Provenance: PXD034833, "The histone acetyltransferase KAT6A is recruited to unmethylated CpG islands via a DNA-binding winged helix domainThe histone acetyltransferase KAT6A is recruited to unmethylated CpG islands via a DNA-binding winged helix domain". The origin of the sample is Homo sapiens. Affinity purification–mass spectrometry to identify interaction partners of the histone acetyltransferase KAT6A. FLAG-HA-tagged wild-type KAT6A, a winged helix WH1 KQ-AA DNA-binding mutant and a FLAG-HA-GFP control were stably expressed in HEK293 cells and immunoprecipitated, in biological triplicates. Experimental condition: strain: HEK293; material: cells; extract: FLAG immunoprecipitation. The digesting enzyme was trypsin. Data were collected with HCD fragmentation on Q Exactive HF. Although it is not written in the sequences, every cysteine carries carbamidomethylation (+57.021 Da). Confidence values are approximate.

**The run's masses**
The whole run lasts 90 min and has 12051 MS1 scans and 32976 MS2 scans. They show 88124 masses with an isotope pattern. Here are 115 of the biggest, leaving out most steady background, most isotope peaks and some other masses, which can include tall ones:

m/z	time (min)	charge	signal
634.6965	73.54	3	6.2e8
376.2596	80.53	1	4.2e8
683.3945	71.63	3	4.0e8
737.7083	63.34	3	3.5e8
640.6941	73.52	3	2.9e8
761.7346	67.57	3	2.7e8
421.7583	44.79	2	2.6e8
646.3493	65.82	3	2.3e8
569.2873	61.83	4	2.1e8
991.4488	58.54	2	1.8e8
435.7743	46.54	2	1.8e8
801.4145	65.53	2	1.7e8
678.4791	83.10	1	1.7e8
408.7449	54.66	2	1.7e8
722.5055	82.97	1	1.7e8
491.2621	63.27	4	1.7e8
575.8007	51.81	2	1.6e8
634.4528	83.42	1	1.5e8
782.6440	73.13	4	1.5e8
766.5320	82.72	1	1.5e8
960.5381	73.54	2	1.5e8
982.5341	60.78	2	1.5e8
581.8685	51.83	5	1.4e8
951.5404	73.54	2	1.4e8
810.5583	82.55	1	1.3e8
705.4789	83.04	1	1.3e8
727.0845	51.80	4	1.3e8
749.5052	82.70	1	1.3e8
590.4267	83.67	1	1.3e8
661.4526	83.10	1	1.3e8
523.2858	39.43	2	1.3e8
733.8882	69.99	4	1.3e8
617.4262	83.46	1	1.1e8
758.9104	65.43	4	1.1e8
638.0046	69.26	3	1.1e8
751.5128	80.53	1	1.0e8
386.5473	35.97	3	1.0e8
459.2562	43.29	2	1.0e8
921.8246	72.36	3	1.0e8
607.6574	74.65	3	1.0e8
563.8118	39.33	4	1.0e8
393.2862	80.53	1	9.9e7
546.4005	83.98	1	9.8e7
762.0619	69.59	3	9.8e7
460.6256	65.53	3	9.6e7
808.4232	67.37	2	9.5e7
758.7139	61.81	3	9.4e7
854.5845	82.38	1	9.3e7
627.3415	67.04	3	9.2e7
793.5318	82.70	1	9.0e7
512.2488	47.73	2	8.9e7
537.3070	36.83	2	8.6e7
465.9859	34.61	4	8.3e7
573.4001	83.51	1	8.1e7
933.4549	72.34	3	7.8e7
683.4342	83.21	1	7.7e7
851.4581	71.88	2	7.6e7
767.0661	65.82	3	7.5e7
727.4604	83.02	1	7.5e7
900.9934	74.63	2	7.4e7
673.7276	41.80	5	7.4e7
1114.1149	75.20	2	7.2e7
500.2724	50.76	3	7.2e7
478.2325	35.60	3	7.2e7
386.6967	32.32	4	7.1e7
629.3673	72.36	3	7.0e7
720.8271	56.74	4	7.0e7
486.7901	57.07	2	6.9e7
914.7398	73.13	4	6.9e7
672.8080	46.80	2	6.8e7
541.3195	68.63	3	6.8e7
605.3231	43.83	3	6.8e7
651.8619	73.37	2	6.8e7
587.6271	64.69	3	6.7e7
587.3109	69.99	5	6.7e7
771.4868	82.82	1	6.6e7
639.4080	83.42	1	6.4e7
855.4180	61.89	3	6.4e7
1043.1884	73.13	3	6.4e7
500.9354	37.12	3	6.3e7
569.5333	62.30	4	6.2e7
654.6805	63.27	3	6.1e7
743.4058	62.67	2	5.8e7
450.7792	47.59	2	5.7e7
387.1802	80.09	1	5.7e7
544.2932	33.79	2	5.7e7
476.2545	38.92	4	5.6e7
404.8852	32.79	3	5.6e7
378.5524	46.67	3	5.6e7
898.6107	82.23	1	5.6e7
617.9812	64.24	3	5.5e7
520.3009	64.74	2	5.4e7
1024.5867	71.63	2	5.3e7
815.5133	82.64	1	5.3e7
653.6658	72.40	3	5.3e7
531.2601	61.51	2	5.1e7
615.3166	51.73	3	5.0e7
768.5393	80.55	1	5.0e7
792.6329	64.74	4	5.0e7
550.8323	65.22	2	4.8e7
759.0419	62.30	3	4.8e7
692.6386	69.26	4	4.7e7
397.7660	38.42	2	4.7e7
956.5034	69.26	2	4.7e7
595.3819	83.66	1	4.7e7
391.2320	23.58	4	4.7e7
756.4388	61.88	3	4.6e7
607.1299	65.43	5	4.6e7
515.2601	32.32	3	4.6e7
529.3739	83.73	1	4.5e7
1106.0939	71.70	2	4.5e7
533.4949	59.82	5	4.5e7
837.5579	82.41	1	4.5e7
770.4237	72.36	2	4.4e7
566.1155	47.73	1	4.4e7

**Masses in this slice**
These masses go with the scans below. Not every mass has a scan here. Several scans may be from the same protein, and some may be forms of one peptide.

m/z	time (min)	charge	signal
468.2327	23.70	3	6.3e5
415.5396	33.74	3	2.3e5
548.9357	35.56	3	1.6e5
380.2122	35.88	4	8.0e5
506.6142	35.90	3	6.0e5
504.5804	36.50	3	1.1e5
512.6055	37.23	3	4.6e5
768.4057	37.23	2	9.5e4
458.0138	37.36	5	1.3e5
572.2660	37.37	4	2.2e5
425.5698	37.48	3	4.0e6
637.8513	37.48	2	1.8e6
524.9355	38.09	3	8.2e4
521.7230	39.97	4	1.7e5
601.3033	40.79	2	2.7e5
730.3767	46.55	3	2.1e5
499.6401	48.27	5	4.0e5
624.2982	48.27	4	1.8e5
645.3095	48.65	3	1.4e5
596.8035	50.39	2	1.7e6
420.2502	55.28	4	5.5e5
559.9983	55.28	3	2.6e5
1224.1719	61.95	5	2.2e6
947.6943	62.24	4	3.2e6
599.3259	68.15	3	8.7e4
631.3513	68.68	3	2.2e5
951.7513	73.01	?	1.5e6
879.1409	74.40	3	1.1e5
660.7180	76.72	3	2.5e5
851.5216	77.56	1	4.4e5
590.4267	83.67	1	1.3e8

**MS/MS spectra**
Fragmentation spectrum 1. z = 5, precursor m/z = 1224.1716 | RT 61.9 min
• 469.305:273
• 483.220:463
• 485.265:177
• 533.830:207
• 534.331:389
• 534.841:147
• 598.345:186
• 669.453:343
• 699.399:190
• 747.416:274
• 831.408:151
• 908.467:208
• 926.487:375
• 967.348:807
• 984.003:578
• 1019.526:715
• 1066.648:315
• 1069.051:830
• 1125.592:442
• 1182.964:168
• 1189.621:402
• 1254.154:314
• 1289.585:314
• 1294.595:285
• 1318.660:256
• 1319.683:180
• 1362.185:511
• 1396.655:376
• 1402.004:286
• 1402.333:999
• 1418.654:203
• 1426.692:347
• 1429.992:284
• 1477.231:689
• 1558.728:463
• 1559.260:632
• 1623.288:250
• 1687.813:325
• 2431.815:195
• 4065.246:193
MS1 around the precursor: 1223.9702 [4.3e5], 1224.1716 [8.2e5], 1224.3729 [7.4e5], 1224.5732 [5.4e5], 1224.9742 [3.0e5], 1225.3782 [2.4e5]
Labelled peaks: none made
Candidate: unidentified

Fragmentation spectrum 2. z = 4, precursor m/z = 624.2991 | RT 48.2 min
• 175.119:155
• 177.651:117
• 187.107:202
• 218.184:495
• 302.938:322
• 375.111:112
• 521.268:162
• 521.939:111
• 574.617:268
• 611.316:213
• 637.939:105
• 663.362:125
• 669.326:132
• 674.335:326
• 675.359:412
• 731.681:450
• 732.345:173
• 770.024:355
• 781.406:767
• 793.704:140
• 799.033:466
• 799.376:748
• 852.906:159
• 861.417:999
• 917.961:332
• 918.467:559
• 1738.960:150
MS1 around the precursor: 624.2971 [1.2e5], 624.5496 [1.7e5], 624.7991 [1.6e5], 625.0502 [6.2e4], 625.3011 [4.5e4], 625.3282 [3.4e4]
Labelled peaks: 175.119 (y1), 663.362 (y5), 611.316 (y10^2), 675.359 (y11^2), 781.406 (y13^2), 521.268 (y13^3), 861.417 (y14^2), 574.617 (y14^3), 917.961 (y15^2), 674.335 (y16^3), 731.681 (y18^3), 770.024 (y19^3), 799.033 (y20^3), 187.107 (b2), 852.906 (y14-17^2), 375.111 (int. SDGD), 918.467 (y15^2 13C)
Candidate: VSDGDWICPDKKCGNVNFARR
Confidence: high
Close rivals: none

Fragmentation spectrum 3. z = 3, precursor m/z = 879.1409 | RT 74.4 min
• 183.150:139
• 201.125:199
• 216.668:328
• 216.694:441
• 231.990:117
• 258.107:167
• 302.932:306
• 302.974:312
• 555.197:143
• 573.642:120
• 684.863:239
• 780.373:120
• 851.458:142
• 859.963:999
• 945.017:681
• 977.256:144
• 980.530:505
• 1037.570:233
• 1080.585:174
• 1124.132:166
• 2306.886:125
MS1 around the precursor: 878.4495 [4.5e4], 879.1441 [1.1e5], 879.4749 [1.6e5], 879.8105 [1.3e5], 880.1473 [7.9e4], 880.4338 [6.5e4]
Labelled peaks: 859.963 (y15^2), 945.017 (y17^2), 980.530 (y18^2), 1080.585 (y20^2), 1124.132 (y21^2), 201.125 (b2), 851.458 (y15-17^2)
Candidate: LSSTSSLAGIPSPSLVSLPSFFERR
Confidence: fairly high
Close rivals: none

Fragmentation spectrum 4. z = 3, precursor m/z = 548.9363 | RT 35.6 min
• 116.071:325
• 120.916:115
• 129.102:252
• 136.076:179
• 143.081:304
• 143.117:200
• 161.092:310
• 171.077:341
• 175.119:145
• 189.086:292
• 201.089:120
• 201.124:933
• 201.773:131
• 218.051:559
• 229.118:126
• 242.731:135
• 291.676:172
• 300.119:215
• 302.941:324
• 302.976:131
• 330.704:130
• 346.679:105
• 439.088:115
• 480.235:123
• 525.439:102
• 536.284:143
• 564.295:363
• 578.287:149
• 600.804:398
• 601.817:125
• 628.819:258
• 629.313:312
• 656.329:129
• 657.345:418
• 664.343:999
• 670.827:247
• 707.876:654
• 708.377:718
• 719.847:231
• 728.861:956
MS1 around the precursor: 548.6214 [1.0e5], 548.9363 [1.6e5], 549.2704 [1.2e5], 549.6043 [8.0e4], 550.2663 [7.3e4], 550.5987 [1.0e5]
Labelled peaks: 175.119 (y1), 564.295 (y10^2), 628.819 (y11^2), 664.343 (y12^2), 728.861 (y13^2), 189.086 (b2), 719.847 (y13-18^2), 171.077 (b2-18), 300.119 (b3-18), 161.092 (a2)
Candidate: STEAESVLHSEGSRR
Confidence: fairly high
Close rivals: none

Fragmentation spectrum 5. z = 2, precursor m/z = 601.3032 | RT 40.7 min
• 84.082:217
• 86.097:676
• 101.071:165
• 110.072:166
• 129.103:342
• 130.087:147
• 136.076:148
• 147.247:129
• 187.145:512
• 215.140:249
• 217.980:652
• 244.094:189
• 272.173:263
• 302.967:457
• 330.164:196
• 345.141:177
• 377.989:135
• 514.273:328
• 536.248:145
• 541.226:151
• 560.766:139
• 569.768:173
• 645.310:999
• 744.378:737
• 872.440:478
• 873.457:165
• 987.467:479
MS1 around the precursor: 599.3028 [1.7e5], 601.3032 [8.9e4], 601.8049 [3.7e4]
Labelled peaks: 272.173 (y2), 514.273 (y4), 645.310 (y5), 744.378 (y6), 872.440 (y7), 987.467 (y8), 215.140 (b2), 330.164 (b3), 536.248 (y9-17^2), 187.145 (a2), 244.094 (int. DQ), 345.141 (int. TDQ), 86.097 (Imm-L/I), 101.071 (Imm-Q)
Candidate: LTDQVMQNPR
Confidence: high
Close rivals: none

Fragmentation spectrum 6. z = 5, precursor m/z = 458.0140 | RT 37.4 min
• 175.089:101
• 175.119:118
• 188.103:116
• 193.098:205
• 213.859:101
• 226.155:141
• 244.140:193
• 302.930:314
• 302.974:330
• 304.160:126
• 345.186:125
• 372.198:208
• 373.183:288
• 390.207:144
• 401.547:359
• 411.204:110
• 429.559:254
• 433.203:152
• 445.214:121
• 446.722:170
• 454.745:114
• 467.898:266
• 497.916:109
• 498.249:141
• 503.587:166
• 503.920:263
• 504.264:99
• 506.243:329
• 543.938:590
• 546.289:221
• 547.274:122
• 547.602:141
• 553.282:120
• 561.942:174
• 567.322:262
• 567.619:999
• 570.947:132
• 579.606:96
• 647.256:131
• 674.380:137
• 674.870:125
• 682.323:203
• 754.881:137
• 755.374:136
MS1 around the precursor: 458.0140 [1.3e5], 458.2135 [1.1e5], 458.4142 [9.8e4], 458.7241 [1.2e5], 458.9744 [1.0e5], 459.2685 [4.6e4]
Labelled peaks: 175.119 (y1), 304.160 (y2), 433.203 (y3), 546.289 (y4), 674.380 (y5), 454.745 (y7^2), 567.322 (y9^2), 674.870 (y11^2), 754.881 (y12^2), 503.587 (y12^3), 547.274 (y13^3), 244.140 (b2), 373.183 (b3), 647.256 (b5), 345.186 (a3), 503.920 (y12^3 13C)
Candidate: RSECNMCNTPKYAKLEER
Confidence: high
Close rivals: none

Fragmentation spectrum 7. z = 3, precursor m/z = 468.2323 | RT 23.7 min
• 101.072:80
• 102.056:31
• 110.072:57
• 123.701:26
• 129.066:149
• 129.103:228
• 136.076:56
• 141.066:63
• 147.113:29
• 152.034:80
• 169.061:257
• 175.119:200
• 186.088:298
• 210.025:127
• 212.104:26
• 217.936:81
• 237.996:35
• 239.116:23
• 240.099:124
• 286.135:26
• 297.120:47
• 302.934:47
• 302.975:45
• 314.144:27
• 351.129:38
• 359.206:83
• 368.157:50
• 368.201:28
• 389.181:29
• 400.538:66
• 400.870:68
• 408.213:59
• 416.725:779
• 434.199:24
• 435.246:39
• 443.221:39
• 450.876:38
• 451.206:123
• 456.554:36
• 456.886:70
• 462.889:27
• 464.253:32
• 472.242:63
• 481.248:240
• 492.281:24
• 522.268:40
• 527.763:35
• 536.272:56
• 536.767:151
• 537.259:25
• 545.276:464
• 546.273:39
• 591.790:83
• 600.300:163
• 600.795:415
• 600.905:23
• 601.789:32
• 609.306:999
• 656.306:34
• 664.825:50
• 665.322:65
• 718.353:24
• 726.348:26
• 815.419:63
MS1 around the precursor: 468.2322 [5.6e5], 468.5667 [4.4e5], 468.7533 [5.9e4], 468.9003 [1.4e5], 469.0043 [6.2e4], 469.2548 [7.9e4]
Labelled peaks: 175.119 (y1), 359.206 (y3), 522.268 (y4), 368.201 (y6^2), 416.725 (y7^2), 481.248 (y8^2), 545.276 (y9^2), 609.306 (y10^2), 186.088 (b2), 314.144 (b3), 815.419 (y7-17), 408.213 (y7-17^2), 472.242 (y8-18^2), 536.272 (y9-18^2), 536.767 (y9-17^2), 600.300 (y10-18^2), 600.795 (y10-17^2), 664.825 (y11-17^2), 169.061 (b2-17), 297.120 (b3-17), 101.072 (Imm-Q), 102.056 (Imm-E), 136.076 (Imm-Y), 665.322 (y11-17^2 13C)
Candidate: GQQQEPGRYPSR
Confidence: high
Close rivals: none

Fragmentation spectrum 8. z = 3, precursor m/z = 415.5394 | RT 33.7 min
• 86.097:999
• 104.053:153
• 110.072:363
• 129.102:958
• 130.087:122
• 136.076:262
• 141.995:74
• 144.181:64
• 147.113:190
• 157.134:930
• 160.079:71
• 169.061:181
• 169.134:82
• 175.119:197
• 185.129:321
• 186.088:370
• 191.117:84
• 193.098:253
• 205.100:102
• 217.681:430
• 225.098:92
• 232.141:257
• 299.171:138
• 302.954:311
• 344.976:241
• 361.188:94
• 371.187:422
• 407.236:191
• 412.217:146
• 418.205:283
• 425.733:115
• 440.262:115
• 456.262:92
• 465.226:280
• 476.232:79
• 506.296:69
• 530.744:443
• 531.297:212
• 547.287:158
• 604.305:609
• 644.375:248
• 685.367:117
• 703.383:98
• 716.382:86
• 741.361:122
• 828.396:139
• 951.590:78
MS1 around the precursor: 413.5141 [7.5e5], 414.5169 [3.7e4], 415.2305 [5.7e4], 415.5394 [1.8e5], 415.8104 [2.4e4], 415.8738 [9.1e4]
Labelled peaks: 175.119 (y1), 232.141 (y2), 361.188 (y3), 547.287 (y5), 604.305 (y6), 741.361 (y7), 371.187 (y7^2), 828.396 (y8), 465.226 (y9^2), 530.744 (y10^2), 185.129 (b2), 157.134 (a2), 225.098 (int. SH), 86.097 (Imm-L/I), 104.053 (Imm-M), 110.072 (Imm-H)
Candidate: ALMTSHGSVEGR
Confidence: high
Close rivals: none

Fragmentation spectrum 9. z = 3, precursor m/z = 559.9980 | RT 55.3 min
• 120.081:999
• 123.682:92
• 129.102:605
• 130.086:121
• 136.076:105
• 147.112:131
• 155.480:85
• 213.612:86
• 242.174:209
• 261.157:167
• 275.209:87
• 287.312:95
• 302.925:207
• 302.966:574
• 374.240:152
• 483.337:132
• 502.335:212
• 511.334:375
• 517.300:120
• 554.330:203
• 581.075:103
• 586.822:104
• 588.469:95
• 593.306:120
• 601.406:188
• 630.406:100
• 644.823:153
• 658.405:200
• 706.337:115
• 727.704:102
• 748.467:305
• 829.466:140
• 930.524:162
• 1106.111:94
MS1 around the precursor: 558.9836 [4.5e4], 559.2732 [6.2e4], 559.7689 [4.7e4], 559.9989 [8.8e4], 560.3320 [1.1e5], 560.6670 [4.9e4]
Labelled peaks: 147.112 (y1), 261.157 (y2), 374.240 (y3), 502.335 (y4), 601.406 (y5), 748.467 (y6), 511.334 (b4), 658.405 (b5), 829.466 (b7), 930.524 (b8), 129.102 (y1-18), 130.086 (y1-17), 483.337 (a4), 630.406 (a5), 554.330 (prec-17^3), 120.081 (Imm-F)
Candidate: LRQIFNGTFVKLNK
Confidence: high
Close rivals: none

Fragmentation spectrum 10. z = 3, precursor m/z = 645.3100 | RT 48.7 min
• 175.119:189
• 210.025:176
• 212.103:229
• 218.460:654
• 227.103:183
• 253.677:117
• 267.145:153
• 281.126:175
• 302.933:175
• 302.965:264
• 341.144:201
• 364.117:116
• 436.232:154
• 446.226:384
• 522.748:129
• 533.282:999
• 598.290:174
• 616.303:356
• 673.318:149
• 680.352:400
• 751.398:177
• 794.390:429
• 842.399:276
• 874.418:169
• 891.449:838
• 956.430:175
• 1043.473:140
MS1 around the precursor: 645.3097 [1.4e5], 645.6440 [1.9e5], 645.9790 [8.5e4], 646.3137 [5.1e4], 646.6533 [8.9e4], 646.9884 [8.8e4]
Labelled peaks: 175.119 (y1), 436.232 (y3), 533.282 (y4), 267.145 (y4^2), 680.352 (y5), 794.390 (y6), 891.449 (y7), 446.226 (y7^2), 616.303 (b6), 842.399 (b8), 956.430 (b9), 1043.473 (b10), 874.418 (y7-17), 598.290 (b6-18), 212.103 (int. PN), 227.103 (int. PE), 341.144 (int. PEN)
Candidate: KSANNTPENSPNFPNFR
Confidence: high
Close rivals: none

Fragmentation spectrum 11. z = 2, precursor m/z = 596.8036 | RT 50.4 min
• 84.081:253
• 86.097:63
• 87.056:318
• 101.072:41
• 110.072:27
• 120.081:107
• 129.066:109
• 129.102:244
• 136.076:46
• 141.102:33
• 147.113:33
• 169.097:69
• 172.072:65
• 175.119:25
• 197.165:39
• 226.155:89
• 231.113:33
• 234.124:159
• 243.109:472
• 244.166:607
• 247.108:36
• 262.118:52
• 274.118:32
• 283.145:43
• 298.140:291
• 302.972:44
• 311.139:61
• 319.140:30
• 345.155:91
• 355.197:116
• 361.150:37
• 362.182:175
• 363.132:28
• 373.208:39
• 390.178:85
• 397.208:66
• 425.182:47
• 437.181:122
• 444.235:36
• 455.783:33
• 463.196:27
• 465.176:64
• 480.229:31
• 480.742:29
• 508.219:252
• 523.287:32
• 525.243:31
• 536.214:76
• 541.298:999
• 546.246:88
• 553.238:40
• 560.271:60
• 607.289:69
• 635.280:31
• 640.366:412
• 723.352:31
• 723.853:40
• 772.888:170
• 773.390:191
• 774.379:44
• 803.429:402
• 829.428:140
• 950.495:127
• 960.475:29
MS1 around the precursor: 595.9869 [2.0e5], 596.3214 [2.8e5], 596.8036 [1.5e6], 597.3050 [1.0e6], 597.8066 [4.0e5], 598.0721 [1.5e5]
Labelled peaks: 147.113 (y1), 244.166 (y2), 373.208 (y3), 541.298 (y5), 640.366 (y6), 803.429 (y7), 950.495 (y8), 129.066 (b2), 243.109 (b3), 390.178 (b4), 553.238 (b5), 129.102 (y1-18), 226.155 (y2-18), 355.197 (y3-18), 523.287 (y5-18), 536.214 (b5-17), 635.280 (b6-17), 101.072 (a2), 362.182 (a4), 525.243 (a5), 141.102 (int. PA-28), 169.097 (int. PA), 172.072 (int. GN), 234.124 (int. NF-28), 262.118 (int. NF), 283.145 (int. FY-28), 298.140 (int. PAE), 311.139 (int. FY), 319.140 (int. GNF), 397.208 (int. VPAE), 425.182 (int. NFY), 84.081 (Imm-K-17), 87.056 (Imm-N), 120.081 (Imm-F), 136.076 (Imm-Y)
Candidate: AGNFYVPAEPK
Confidence: high
Close rivals: none

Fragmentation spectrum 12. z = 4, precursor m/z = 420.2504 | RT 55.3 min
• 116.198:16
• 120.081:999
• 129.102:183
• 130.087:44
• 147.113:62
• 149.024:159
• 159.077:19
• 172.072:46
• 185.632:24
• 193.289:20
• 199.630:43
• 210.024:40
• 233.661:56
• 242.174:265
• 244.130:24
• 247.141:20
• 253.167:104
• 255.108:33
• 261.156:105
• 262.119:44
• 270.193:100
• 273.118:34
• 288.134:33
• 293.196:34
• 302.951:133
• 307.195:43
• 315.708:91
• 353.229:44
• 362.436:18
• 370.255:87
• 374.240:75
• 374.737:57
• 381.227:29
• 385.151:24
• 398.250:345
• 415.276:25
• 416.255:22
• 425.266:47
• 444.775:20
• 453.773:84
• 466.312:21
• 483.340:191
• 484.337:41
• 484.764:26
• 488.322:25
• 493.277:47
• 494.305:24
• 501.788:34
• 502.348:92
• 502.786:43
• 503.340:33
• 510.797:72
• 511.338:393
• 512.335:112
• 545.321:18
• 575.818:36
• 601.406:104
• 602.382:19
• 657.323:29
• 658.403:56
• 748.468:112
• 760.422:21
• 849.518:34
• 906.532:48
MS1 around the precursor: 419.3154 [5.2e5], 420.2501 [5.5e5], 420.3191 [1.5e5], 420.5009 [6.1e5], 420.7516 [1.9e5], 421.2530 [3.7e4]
Same neutral mass as scan 9, at another charge and at about the same time. The peaks in common include scan 9's b4, b5, y1, y2, y3, y5 and y6.
Labelled peaks: 147.113 (y1), 261.156 (y2), 374.240 (y3), 601.406 (y5), 748.468 (y6), 374.737 (y6^2), 849.518 (y7), 425.266 (y7^2), 906.532 (y8), 453.773 (y8^2), 510.797 (y9^2), 270.193 (b2), 398.250 (b3), 199.630 (b3^2), 511.338 (b4), 658.403 (b5), 129.102 (y1-18), 130.087 (y1-17), 244.130 (y2-17), 416.255 (y7-18^2), 444.775 (y8-18^2), 501.788 (y9-18^2), 575.818 (y10-17^2), 253.167 (b2-17), 381.227 (b3-17), 494.305 (b4-17), 370.255 (a3), 483.340 (a4), 159.077 (int. GT), 172.072 (int. NG), 255.108 (int. NGT-18), 262.119 (int. FN), 273.118 (int. NGT), 488.322 (int. FVKL), 545.321 (int. RQIF), 120.081 (Imm-F)
Candidate: LRQIFNGTFVKLNK
Confidence: high
Close rivals: none

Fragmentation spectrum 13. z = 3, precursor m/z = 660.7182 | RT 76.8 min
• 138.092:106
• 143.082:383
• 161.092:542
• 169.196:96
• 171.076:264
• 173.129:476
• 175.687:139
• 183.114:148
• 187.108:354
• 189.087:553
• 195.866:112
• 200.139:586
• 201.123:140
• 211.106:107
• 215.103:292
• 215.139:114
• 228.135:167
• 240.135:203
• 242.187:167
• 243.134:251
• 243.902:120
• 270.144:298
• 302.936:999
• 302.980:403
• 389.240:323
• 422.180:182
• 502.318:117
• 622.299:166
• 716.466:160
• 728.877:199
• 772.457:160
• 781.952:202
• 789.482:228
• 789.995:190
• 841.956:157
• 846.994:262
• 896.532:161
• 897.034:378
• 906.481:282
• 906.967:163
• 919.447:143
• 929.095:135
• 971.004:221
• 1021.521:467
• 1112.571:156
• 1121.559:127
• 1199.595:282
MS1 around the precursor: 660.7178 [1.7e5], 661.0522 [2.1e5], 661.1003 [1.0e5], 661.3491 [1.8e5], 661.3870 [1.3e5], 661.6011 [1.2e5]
Labelled peaks: 389.240 (y3), 502.318 (y4), 716.466 (y6), 789.482 (y14^2), 846.994 (y15^2), 896.532 (y16^2), 189.087 (b2), 243.134 (y2-18), 171.076 (b2-18), 270.144 (b3-18), 161.092 (a2)
Candidate: STVDAEAVHKLLTLIKEL
Confidence: fairly high
Close rivals: none

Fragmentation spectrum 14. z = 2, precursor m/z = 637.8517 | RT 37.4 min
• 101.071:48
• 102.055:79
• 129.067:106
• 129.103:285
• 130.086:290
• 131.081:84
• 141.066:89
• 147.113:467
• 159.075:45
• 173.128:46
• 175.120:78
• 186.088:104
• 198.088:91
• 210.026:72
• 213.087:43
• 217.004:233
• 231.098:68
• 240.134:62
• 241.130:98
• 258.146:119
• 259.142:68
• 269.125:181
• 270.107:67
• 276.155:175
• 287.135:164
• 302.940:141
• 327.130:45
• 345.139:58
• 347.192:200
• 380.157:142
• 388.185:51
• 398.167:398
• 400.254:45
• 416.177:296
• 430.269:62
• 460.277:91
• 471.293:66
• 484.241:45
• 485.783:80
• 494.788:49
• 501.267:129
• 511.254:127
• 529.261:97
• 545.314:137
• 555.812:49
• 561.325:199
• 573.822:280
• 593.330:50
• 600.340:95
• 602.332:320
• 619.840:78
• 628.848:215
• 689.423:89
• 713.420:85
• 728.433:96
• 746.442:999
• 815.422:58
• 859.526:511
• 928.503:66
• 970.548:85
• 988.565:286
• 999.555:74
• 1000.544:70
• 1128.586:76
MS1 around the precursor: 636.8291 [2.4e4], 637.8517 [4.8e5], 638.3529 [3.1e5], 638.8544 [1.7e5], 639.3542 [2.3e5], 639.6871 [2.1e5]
Labelled peaks: 147.113 (y1), 276.155 (y2), 347.192 (y3), 460.277 (y4), 561.325 (y5), 689.423 (y6), 746.442 (y7), 859.526 (y8), 430.269 (y8^2), 988.565 (y9), 494.788 (y9^2), 545.314 (y10^2), 573.822 (y11^2), 602.332 (y12^2), 129.067 (b2), 186.088 (b3), 287.135 (b4), 416.177 (b5), 529.261 (b6), 815.422 (b9), 928.503 (b10), 999.555 (b11), 1128.586 (b12), 129.103 (y1-18), 130.086 (y1-17), 258.146 (y2-18), 728.433 (y7-18), 970.548 (y9-18), 485.783 (y9-18^2), 593.330 (y12-18^2), 269.125 (b4-18), 398.167 (b5-18), 511.254 (b6-18), 101.071 (a2), 259.142 (a4), 388.185 (a5), 501.267 (a6), 628.848 (prec-18^2), 131.081 (int. GT-28), 141.066 (int. GT-18), 159.075 (int. GT), 213.087 (int. TE-18), 231.098 (int. TE), 345.139 (int. GGTE), 400.254 (int. IGKT), 102.055 (Imm-E)
Candidate: AGGTEIGKTLAEK
Confidence: high
Close rivals: none

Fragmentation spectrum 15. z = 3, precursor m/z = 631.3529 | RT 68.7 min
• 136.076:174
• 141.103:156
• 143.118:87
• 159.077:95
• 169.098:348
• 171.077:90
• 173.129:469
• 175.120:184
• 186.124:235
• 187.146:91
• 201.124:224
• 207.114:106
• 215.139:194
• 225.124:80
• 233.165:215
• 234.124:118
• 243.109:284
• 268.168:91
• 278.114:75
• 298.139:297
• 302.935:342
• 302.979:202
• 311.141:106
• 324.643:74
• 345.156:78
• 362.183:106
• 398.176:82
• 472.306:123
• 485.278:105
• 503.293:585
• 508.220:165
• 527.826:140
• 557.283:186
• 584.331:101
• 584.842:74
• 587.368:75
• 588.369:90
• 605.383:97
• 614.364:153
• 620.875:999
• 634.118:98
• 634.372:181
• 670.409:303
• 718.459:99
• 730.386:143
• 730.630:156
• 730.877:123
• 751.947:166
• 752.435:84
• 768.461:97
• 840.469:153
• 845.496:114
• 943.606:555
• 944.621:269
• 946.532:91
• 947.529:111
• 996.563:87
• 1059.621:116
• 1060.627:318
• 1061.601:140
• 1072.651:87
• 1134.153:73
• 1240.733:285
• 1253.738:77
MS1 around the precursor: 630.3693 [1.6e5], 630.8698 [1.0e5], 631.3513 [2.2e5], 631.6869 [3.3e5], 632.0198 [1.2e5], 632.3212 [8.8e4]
Compared with scan 11, this peptide measures about 699.44 Da heavier. Shared peaks include scan 11's b3. Moved by the same mass: that scan's y2 to 943.606 (y8 here), y3 to 1072.651 (y9 here), y5 to 1240.733 (y11 here).
Labelled peaks: 175.120 (y1), 605.383 (y5), 718.459 (y6), 943.606 (y8), 472.306 (y8^2), 1072.651 (y9), 1240.733 (y11), 620.875 (y11^2), 670.409 (y12^2), 751.947 (y13^2), 243.109 (b3), 527.826 (y9-18^2), 946.532 (prec^2), 268.168 (int. VPA), 298.139 (int. PAE), 136.076 (Imm-Y)
Candidate: AGNFYVPAEPKLAFVIR
Confidence: high
Close rivals: none

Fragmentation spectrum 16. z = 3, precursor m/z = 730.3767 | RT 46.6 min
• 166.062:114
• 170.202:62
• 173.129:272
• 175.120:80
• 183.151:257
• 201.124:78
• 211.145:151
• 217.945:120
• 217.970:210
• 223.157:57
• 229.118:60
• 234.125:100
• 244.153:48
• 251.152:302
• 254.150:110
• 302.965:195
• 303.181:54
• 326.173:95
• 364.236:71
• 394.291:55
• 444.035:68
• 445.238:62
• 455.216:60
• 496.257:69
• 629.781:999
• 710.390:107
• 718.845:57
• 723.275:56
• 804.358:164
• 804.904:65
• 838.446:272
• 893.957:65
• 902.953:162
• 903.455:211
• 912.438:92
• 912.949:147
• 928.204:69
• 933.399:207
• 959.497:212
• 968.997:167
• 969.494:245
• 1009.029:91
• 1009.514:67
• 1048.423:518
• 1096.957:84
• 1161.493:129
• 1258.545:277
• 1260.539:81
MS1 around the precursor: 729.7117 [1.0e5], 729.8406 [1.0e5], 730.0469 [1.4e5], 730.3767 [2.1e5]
Labelled peaks: 175.120 (y1), 496.257 (y4), 710.390 (y6), 838.446 (y7), 804.904 (y14^2), 968.997 (y17^2), 251.152 (b2), 364.236 (b3), 903.455 (y16-18^2), 223.157 (a2), 969.494 (y17^2 13C)
Candidate: IHISQEDNVANKQTLASYR picked at isotope +2
Confidence: medium
Close rivals: none

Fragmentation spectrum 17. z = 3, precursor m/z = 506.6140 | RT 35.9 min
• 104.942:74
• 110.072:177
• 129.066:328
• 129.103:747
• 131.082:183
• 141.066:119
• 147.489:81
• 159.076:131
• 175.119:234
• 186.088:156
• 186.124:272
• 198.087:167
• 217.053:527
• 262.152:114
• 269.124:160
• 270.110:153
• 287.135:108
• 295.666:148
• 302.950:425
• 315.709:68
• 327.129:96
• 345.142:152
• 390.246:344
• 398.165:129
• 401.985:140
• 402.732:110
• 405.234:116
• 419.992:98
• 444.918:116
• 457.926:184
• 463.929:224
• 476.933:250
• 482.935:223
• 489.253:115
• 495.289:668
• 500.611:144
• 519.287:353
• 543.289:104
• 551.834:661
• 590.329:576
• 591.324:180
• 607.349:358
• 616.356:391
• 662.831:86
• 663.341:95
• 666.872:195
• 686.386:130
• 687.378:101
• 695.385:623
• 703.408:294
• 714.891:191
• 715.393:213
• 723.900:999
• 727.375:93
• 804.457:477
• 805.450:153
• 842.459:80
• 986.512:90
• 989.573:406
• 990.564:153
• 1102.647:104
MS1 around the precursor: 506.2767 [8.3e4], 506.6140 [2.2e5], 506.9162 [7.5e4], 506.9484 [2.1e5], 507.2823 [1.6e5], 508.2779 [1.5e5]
Against scan 14, this peptide measures about 243.13 Da heavier. Recurring here: that scan's b2, b3 and b4. Shifted by that mass: that scan's y1 to 390.246 (y3 here), y2 to 519.287 (y4 here), y3 to 590.329 (y5 here), y4 to 703.408 (y6 here), y5 to 804.457 (y7 here).
Labelled peaks: 175.119 (y1), 262.152 (y2), 390.246 (y3), 519.287 (y4), 590.329 (y5), 295.666 (y5^2), 703.408 (y6), 804.457 (y7), 402.732 (y7^2), 989.573 (y9), 495.289 (y9^2), 1102.647 (y10), 551.834 (y10^2), 616.356 (y11^2), 666.872 (y12^2), 444.918 (y12^3), 695.385 (y13^2), 463.929 (y13^3), 723.900 (y14^2), 482.935 (y14^3), 129.066 (b2), 186.088 (b3), 287.135 (b4), 686.386 (y6-17), 607.349 (y11-18^2), 714.891 (y14-18^2), 715.393 (y14-17^2), 269.124 (b4-18), 398.165 (b5-18), 500.611 (prec-18^3), 131.082 (int. GT-28), 141.066 (int. GT-18), 159.076 (int. GT), 186.124 (int. GK), 345.142 (int. GGTE)
Candidate: AGGTEIGKTLAEKSR
Confidence: high
Close rivals: none

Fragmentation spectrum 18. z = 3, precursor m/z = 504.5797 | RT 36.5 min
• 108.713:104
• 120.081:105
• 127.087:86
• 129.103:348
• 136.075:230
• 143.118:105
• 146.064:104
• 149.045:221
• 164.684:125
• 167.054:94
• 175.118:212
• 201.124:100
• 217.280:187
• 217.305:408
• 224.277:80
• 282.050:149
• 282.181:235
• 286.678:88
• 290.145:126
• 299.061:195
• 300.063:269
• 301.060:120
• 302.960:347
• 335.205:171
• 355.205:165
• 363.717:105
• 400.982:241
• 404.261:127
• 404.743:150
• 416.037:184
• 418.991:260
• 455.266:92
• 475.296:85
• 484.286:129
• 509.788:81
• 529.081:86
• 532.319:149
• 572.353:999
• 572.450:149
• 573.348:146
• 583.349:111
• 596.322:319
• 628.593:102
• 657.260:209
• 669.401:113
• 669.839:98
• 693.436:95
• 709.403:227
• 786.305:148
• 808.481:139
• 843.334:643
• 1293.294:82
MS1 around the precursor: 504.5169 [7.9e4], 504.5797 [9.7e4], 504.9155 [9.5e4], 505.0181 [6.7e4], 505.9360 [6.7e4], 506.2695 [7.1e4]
Labelled peaks: 175.118 (y1), 404.261 (y3), 475.296 (y4), 572.353 (y5), 286.678 (y5^2), 669.401 (y6), 335.205 (y6^2), 363.717 (y7^2), 669.839 (y12^2), 657.260 (b5), 786.305 (b6), 843.334 (b7), 709.403 (y7-17), 355.205 (y7-17^2), 146.064 (a1)
Candidate: [Acetyl]-MDRPDEGPPAKTR
Confidence: high
Close rivals: none

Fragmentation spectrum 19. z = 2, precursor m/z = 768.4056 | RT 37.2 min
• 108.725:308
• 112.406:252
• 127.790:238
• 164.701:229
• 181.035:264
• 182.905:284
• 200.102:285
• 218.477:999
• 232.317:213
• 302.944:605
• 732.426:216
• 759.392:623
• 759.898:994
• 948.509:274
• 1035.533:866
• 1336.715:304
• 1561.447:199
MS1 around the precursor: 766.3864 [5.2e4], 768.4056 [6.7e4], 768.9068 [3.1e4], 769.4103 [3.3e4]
Labelled peaks: 732.426 (y6), 948.509 (y8), 1035.533 (y9), 1336.715 (y12), 200.102 (b2), 759.392 (prec-18^2), 759.898 (prec-17^2)
Candidate: QATSISSETKNTLR
Confidence: fairly high
Close rivals: none

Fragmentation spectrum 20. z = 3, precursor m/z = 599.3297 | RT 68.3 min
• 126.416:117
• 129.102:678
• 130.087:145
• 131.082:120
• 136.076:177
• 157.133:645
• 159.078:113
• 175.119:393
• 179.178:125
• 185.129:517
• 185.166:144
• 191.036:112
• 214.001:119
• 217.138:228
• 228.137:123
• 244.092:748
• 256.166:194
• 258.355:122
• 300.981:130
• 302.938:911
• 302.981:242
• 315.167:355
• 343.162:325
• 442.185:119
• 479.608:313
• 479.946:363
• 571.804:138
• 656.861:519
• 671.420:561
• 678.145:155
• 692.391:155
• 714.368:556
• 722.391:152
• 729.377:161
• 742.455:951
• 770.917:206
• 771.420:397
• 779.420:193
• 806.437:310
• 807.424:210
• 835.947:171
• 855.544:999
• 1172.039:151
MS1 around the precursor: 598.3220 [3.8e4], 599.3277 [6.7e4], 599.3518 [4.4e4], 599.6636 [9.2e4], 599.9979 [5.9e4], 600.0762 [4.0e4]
Labelled peaks: 175.119 (y1), 571.804 (y10^2), 656.861 (y12^2), 714.368 (y13^2), 770.917 (y14^2), 806.437 (y15^2), 185.129 (b2), 256.166 (b3), 157.133 (a2)
Candidate: ALALDLGSPAALREWGR
Confidence: fairly high
Close rivals: none
Probably mixed in: DAGVIAGLNVLR/2 at m/z 599.35, with 244.092 (b3), 343.162 (b4), 671.420 (y6), 742.455 (y7), 855.544 (y8)

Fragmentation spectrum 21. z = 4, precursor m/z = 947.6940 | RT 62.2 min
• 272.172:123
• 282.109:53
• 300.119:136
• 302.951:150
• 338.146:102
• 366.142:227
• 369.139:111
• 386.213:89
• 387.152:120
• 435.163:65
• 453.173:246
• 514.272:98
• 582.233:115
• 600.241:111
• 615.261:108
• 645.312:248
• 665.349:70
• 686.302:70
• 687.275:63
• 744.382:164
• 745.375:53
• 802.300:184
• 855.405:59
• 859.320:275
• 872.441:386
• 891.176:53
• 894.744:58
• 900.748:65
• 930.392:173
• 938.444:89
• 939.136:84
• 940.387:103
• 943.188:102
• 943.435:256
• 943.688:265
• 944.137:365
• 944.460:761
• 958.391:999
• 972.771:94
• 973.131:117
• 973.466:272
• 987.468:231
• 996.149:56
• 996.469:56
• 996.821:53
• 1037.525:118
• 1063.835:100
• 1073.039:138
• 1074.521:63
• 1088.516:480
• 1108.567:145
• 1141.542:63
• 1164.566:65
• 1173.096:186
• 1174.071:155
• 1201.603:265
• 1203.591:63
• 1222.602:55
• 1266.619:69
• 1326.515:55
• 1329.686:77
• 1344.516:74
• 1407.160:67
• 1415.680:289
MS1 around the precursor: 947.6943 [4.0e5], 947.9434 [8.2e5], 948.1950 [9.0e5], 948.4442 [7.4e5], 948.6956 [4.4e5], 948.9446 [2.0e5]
Compared with scan 5, this peptide measures about 2586.16 Da heavier. Shared peaks include that scan's y2, y4, y5, y6, y7 and y8.
Labelled peaks: 272.172 (y2), 386.213 (y3), 514.272 (y4), 645.312 (y5), 744.382 (y6), 872.441 (y7), 987.468 (y8), 1088.516 (y9), 1201.603 (y10), 1329.686 (y11), 665.349 (y11^2), 973.466 (y17^2), 1037.525 (y18^2), 1073.039 (y19^2), 1108.567 (y20^2), 1173.096 (y21^2), 1222.602 (y22^2), 1415.680 (y26^2), 944.137 (y26^3), 996.149 (y28^3), 1141.542 (y32^3), 366.142 (b3), 453.173 (b4), 600.241 (b5), 687.275 (b6), 802.300 (b7), 859.320 (b8), 958.391 (b9), 1344.516 (b13), 900.748 (b26^3), 972.771 (b28^3), 855.405 (y7-17), 1164.566 (y21-17^2), 1407.160 (y26-17^2), 435.163 (b4-18), 582.233 (b5-18), 940.387 (b9-18), 1326.515 (b13-18), 338.146 (a3), 930.392 (a9), 943.188 (prec-18^4), 943.435 (prec-17^4), 282.109 (int. PSD-18), 300.119 (int. PSD), 387.152 (int. PSDS), 615.261 (int. PSDSVE), 943.688 (prec-17^4 13C)
Candidate: [Acetyl]-ADHSFSDGVPSDSVEAAKNASNTEKLTDQVMQNPR
Confidence: high
Close rivals: none

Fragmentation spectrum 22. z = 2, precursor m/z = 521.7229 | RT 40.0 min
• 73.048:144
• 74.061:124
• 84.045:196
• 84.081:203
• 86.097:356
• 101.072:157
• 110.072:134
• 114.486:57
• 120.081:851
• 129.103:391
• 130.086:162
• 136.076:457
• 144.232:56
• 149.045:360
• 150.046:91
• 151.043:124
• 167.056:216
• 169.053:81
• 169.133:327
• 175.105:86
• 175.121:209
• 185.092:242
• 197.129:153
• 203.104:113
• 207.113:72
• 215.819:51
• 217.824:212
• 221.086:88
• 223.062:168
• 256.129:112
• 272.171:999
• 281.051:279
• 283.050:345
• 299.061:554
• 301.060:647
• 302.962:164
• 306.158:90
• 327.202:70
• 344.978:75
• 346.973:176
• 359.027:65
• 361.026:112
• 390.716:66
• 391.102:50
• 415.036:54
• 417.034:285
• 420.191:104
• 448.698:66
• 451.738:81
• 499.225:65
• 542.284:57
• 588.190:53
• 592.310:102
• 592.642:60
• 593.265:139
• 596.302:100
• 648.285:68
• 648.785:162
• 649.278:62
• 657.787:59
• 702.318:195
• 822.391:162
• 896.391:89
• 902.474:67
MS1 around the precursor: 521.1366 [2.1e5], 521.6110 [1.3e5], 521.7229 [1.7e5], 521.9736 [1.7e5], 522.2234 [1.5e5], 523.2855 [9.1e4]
Labelled peaks: none made
Candidate: unassigned

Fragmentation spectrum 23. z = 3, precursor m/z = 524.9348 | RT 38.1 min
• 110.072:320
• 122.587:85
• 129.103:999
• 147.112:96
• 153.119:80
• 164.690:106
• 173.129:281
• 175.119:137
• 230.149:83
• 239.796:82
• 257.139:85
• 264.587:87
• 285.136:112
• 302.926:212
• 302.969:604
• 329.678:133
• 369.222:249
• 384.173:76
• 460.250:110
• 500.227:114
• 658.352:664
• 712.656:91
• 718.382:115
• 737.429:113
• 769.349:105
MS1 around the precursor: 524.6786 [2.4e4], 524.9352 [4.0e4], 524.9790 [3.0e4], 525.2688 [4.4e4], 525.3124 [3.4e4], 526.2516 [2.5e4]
Labelled peaks: 175.119 (y1), 460.250 (y4), 658.352 (y6), 329.678 (y6^2), 718.382 (y12^2), 285.136 (b2), 500.227 (b4), 769.349 (b6-18), 257.139 (a2), 110.072 (Imm-H)
Candidate: HFTNWTKPTSPTR
Confidence: high
Close rivals: none

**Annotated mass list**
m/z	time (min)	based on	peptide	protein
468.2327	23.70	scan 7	GQQQEPGRYPSR	BAZ1A
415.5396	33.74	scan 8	ALMTSHGSVEGR	ECT2
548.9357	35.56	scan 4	STEAESVLHSEGSRR	PEAK1
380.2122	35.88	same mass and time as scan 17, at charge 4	AGGTEIGKTLAEKSR	ZRANB2
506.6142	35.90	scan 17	AGGTEIGKTLAEKSR	ZRANB2
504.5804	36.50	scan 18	[Acetyl]-MDRPDEGPPAKTR	TSPYL2
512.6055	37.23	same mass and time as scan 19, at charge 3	QATSISSETKNTLR	MSH6
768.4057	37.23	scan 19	QATSISSETKNTLR	MSH6
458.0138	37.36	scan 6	RSECNMCNTPKYAKLEER	ZRANB2
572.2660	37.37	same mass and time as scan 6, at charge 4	RSECNMCNTPKYAKLEER	ZRANB2
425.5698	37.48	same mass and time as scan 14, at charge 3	AGGTEIGKTLAEK	ZRANB2
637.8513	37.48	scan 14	AGGTEIGKTLAEK	ZRANB2
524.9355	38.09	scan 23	HFTNWTKPTSPTR	PEAK1
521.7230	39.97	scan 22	not assigned	-
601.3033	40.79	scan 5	LTDQVMQNPR	NAP1L4
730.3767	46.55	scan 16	IHISQEDNVANKQTLASYR picked at isotope +2 (uncertain)	BAZ1A, if the peptide is right
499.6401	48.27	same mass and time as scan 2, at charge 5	VSDGDWICPDKKCGNVNFARR	ZRANB2
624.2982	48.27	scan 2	VSDGDWICPDKKCGNVNFARR	ZRANB2
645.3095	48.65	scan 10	KSANNTPENSPNFPNFR	BAZ1A
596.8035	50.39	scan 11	AGNFYVPAEPK	RPL7
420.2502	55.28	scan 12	LRQIFNGTFVKLNK	RPL7
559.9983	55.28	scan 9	LRQIFNGTFVKLNK	RPL7
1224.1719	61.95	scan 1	not assigned	-
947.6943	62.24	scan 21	[Acetyl]-ADHSFSDGVPSDSVEAAKNASNTEKLTDQVMQNPR	NAP1L4
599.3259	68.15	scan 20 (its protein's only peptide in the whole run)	ALALDLGSPAALREWGR	ARHGEF40 (rests on one peptide)
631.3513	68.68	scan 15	AGNFYVPAEPKLAFVIR	RPL7
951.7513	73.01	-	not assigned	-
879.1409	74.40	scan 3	LSSTSSLAGIPSPSLVSLPSFFERR	ECT2
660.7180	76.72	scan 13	STVDAEAVHKLLTLIKEL	MSH6
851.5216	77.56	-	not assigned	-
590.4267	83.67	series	likely a PEG-type polymer or detergent, in a series with steps of C2H4O	-

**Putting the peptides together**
- Scans 2, 6, 14 and 17: 4 peptides of Zinc finger Ran-binding domain-containing protein 2 (ZRANB2, O95218). These scans cover residues 8-28, 47-61 and 82-99 of its 330 residues.
- Scans 3 and 8: 2 peptides of Protein ECT2 (ECT2, Q9H8V3). These scans cover residues 854-865 and 878-902 of its 914 residues.
- Scans 4 and 23: 2 peptides of Inactive tyrosine-protein kinase PEAK1 (PEAK1, Q9H792). These scans cover residues 889-916 of its 1746 residues.
- Scans 5 and 21: 2 peptides of Nucleosome assembly protein 1-like 4 (NAP1L4, Q99733). These scans cover residues 2-36 of its 375 residues.
- Scans 7 and 10: 2 peptides of Bromodomain adjacent to zinc finger domain protein 1A (BAZ1A, Q9NRL2). These scans cover residues 1286-1297 and 1362-1378 of its 1556 residues. Scan 16 may belong here too.
- Scans 9, 11, 12 and 15: 3 peptides of Large ribosomal subunit protein uL30 (RPL7, P18124). These scans cover residues 78-94 and 114-127 of its 248 residues.
- Scans 13 and 19: 2 peptides of DNA mismatch repair protein Msh6 (MSH6, P52701). These scans cover residues 325-338 and 1343-1360 of its 1360 residues.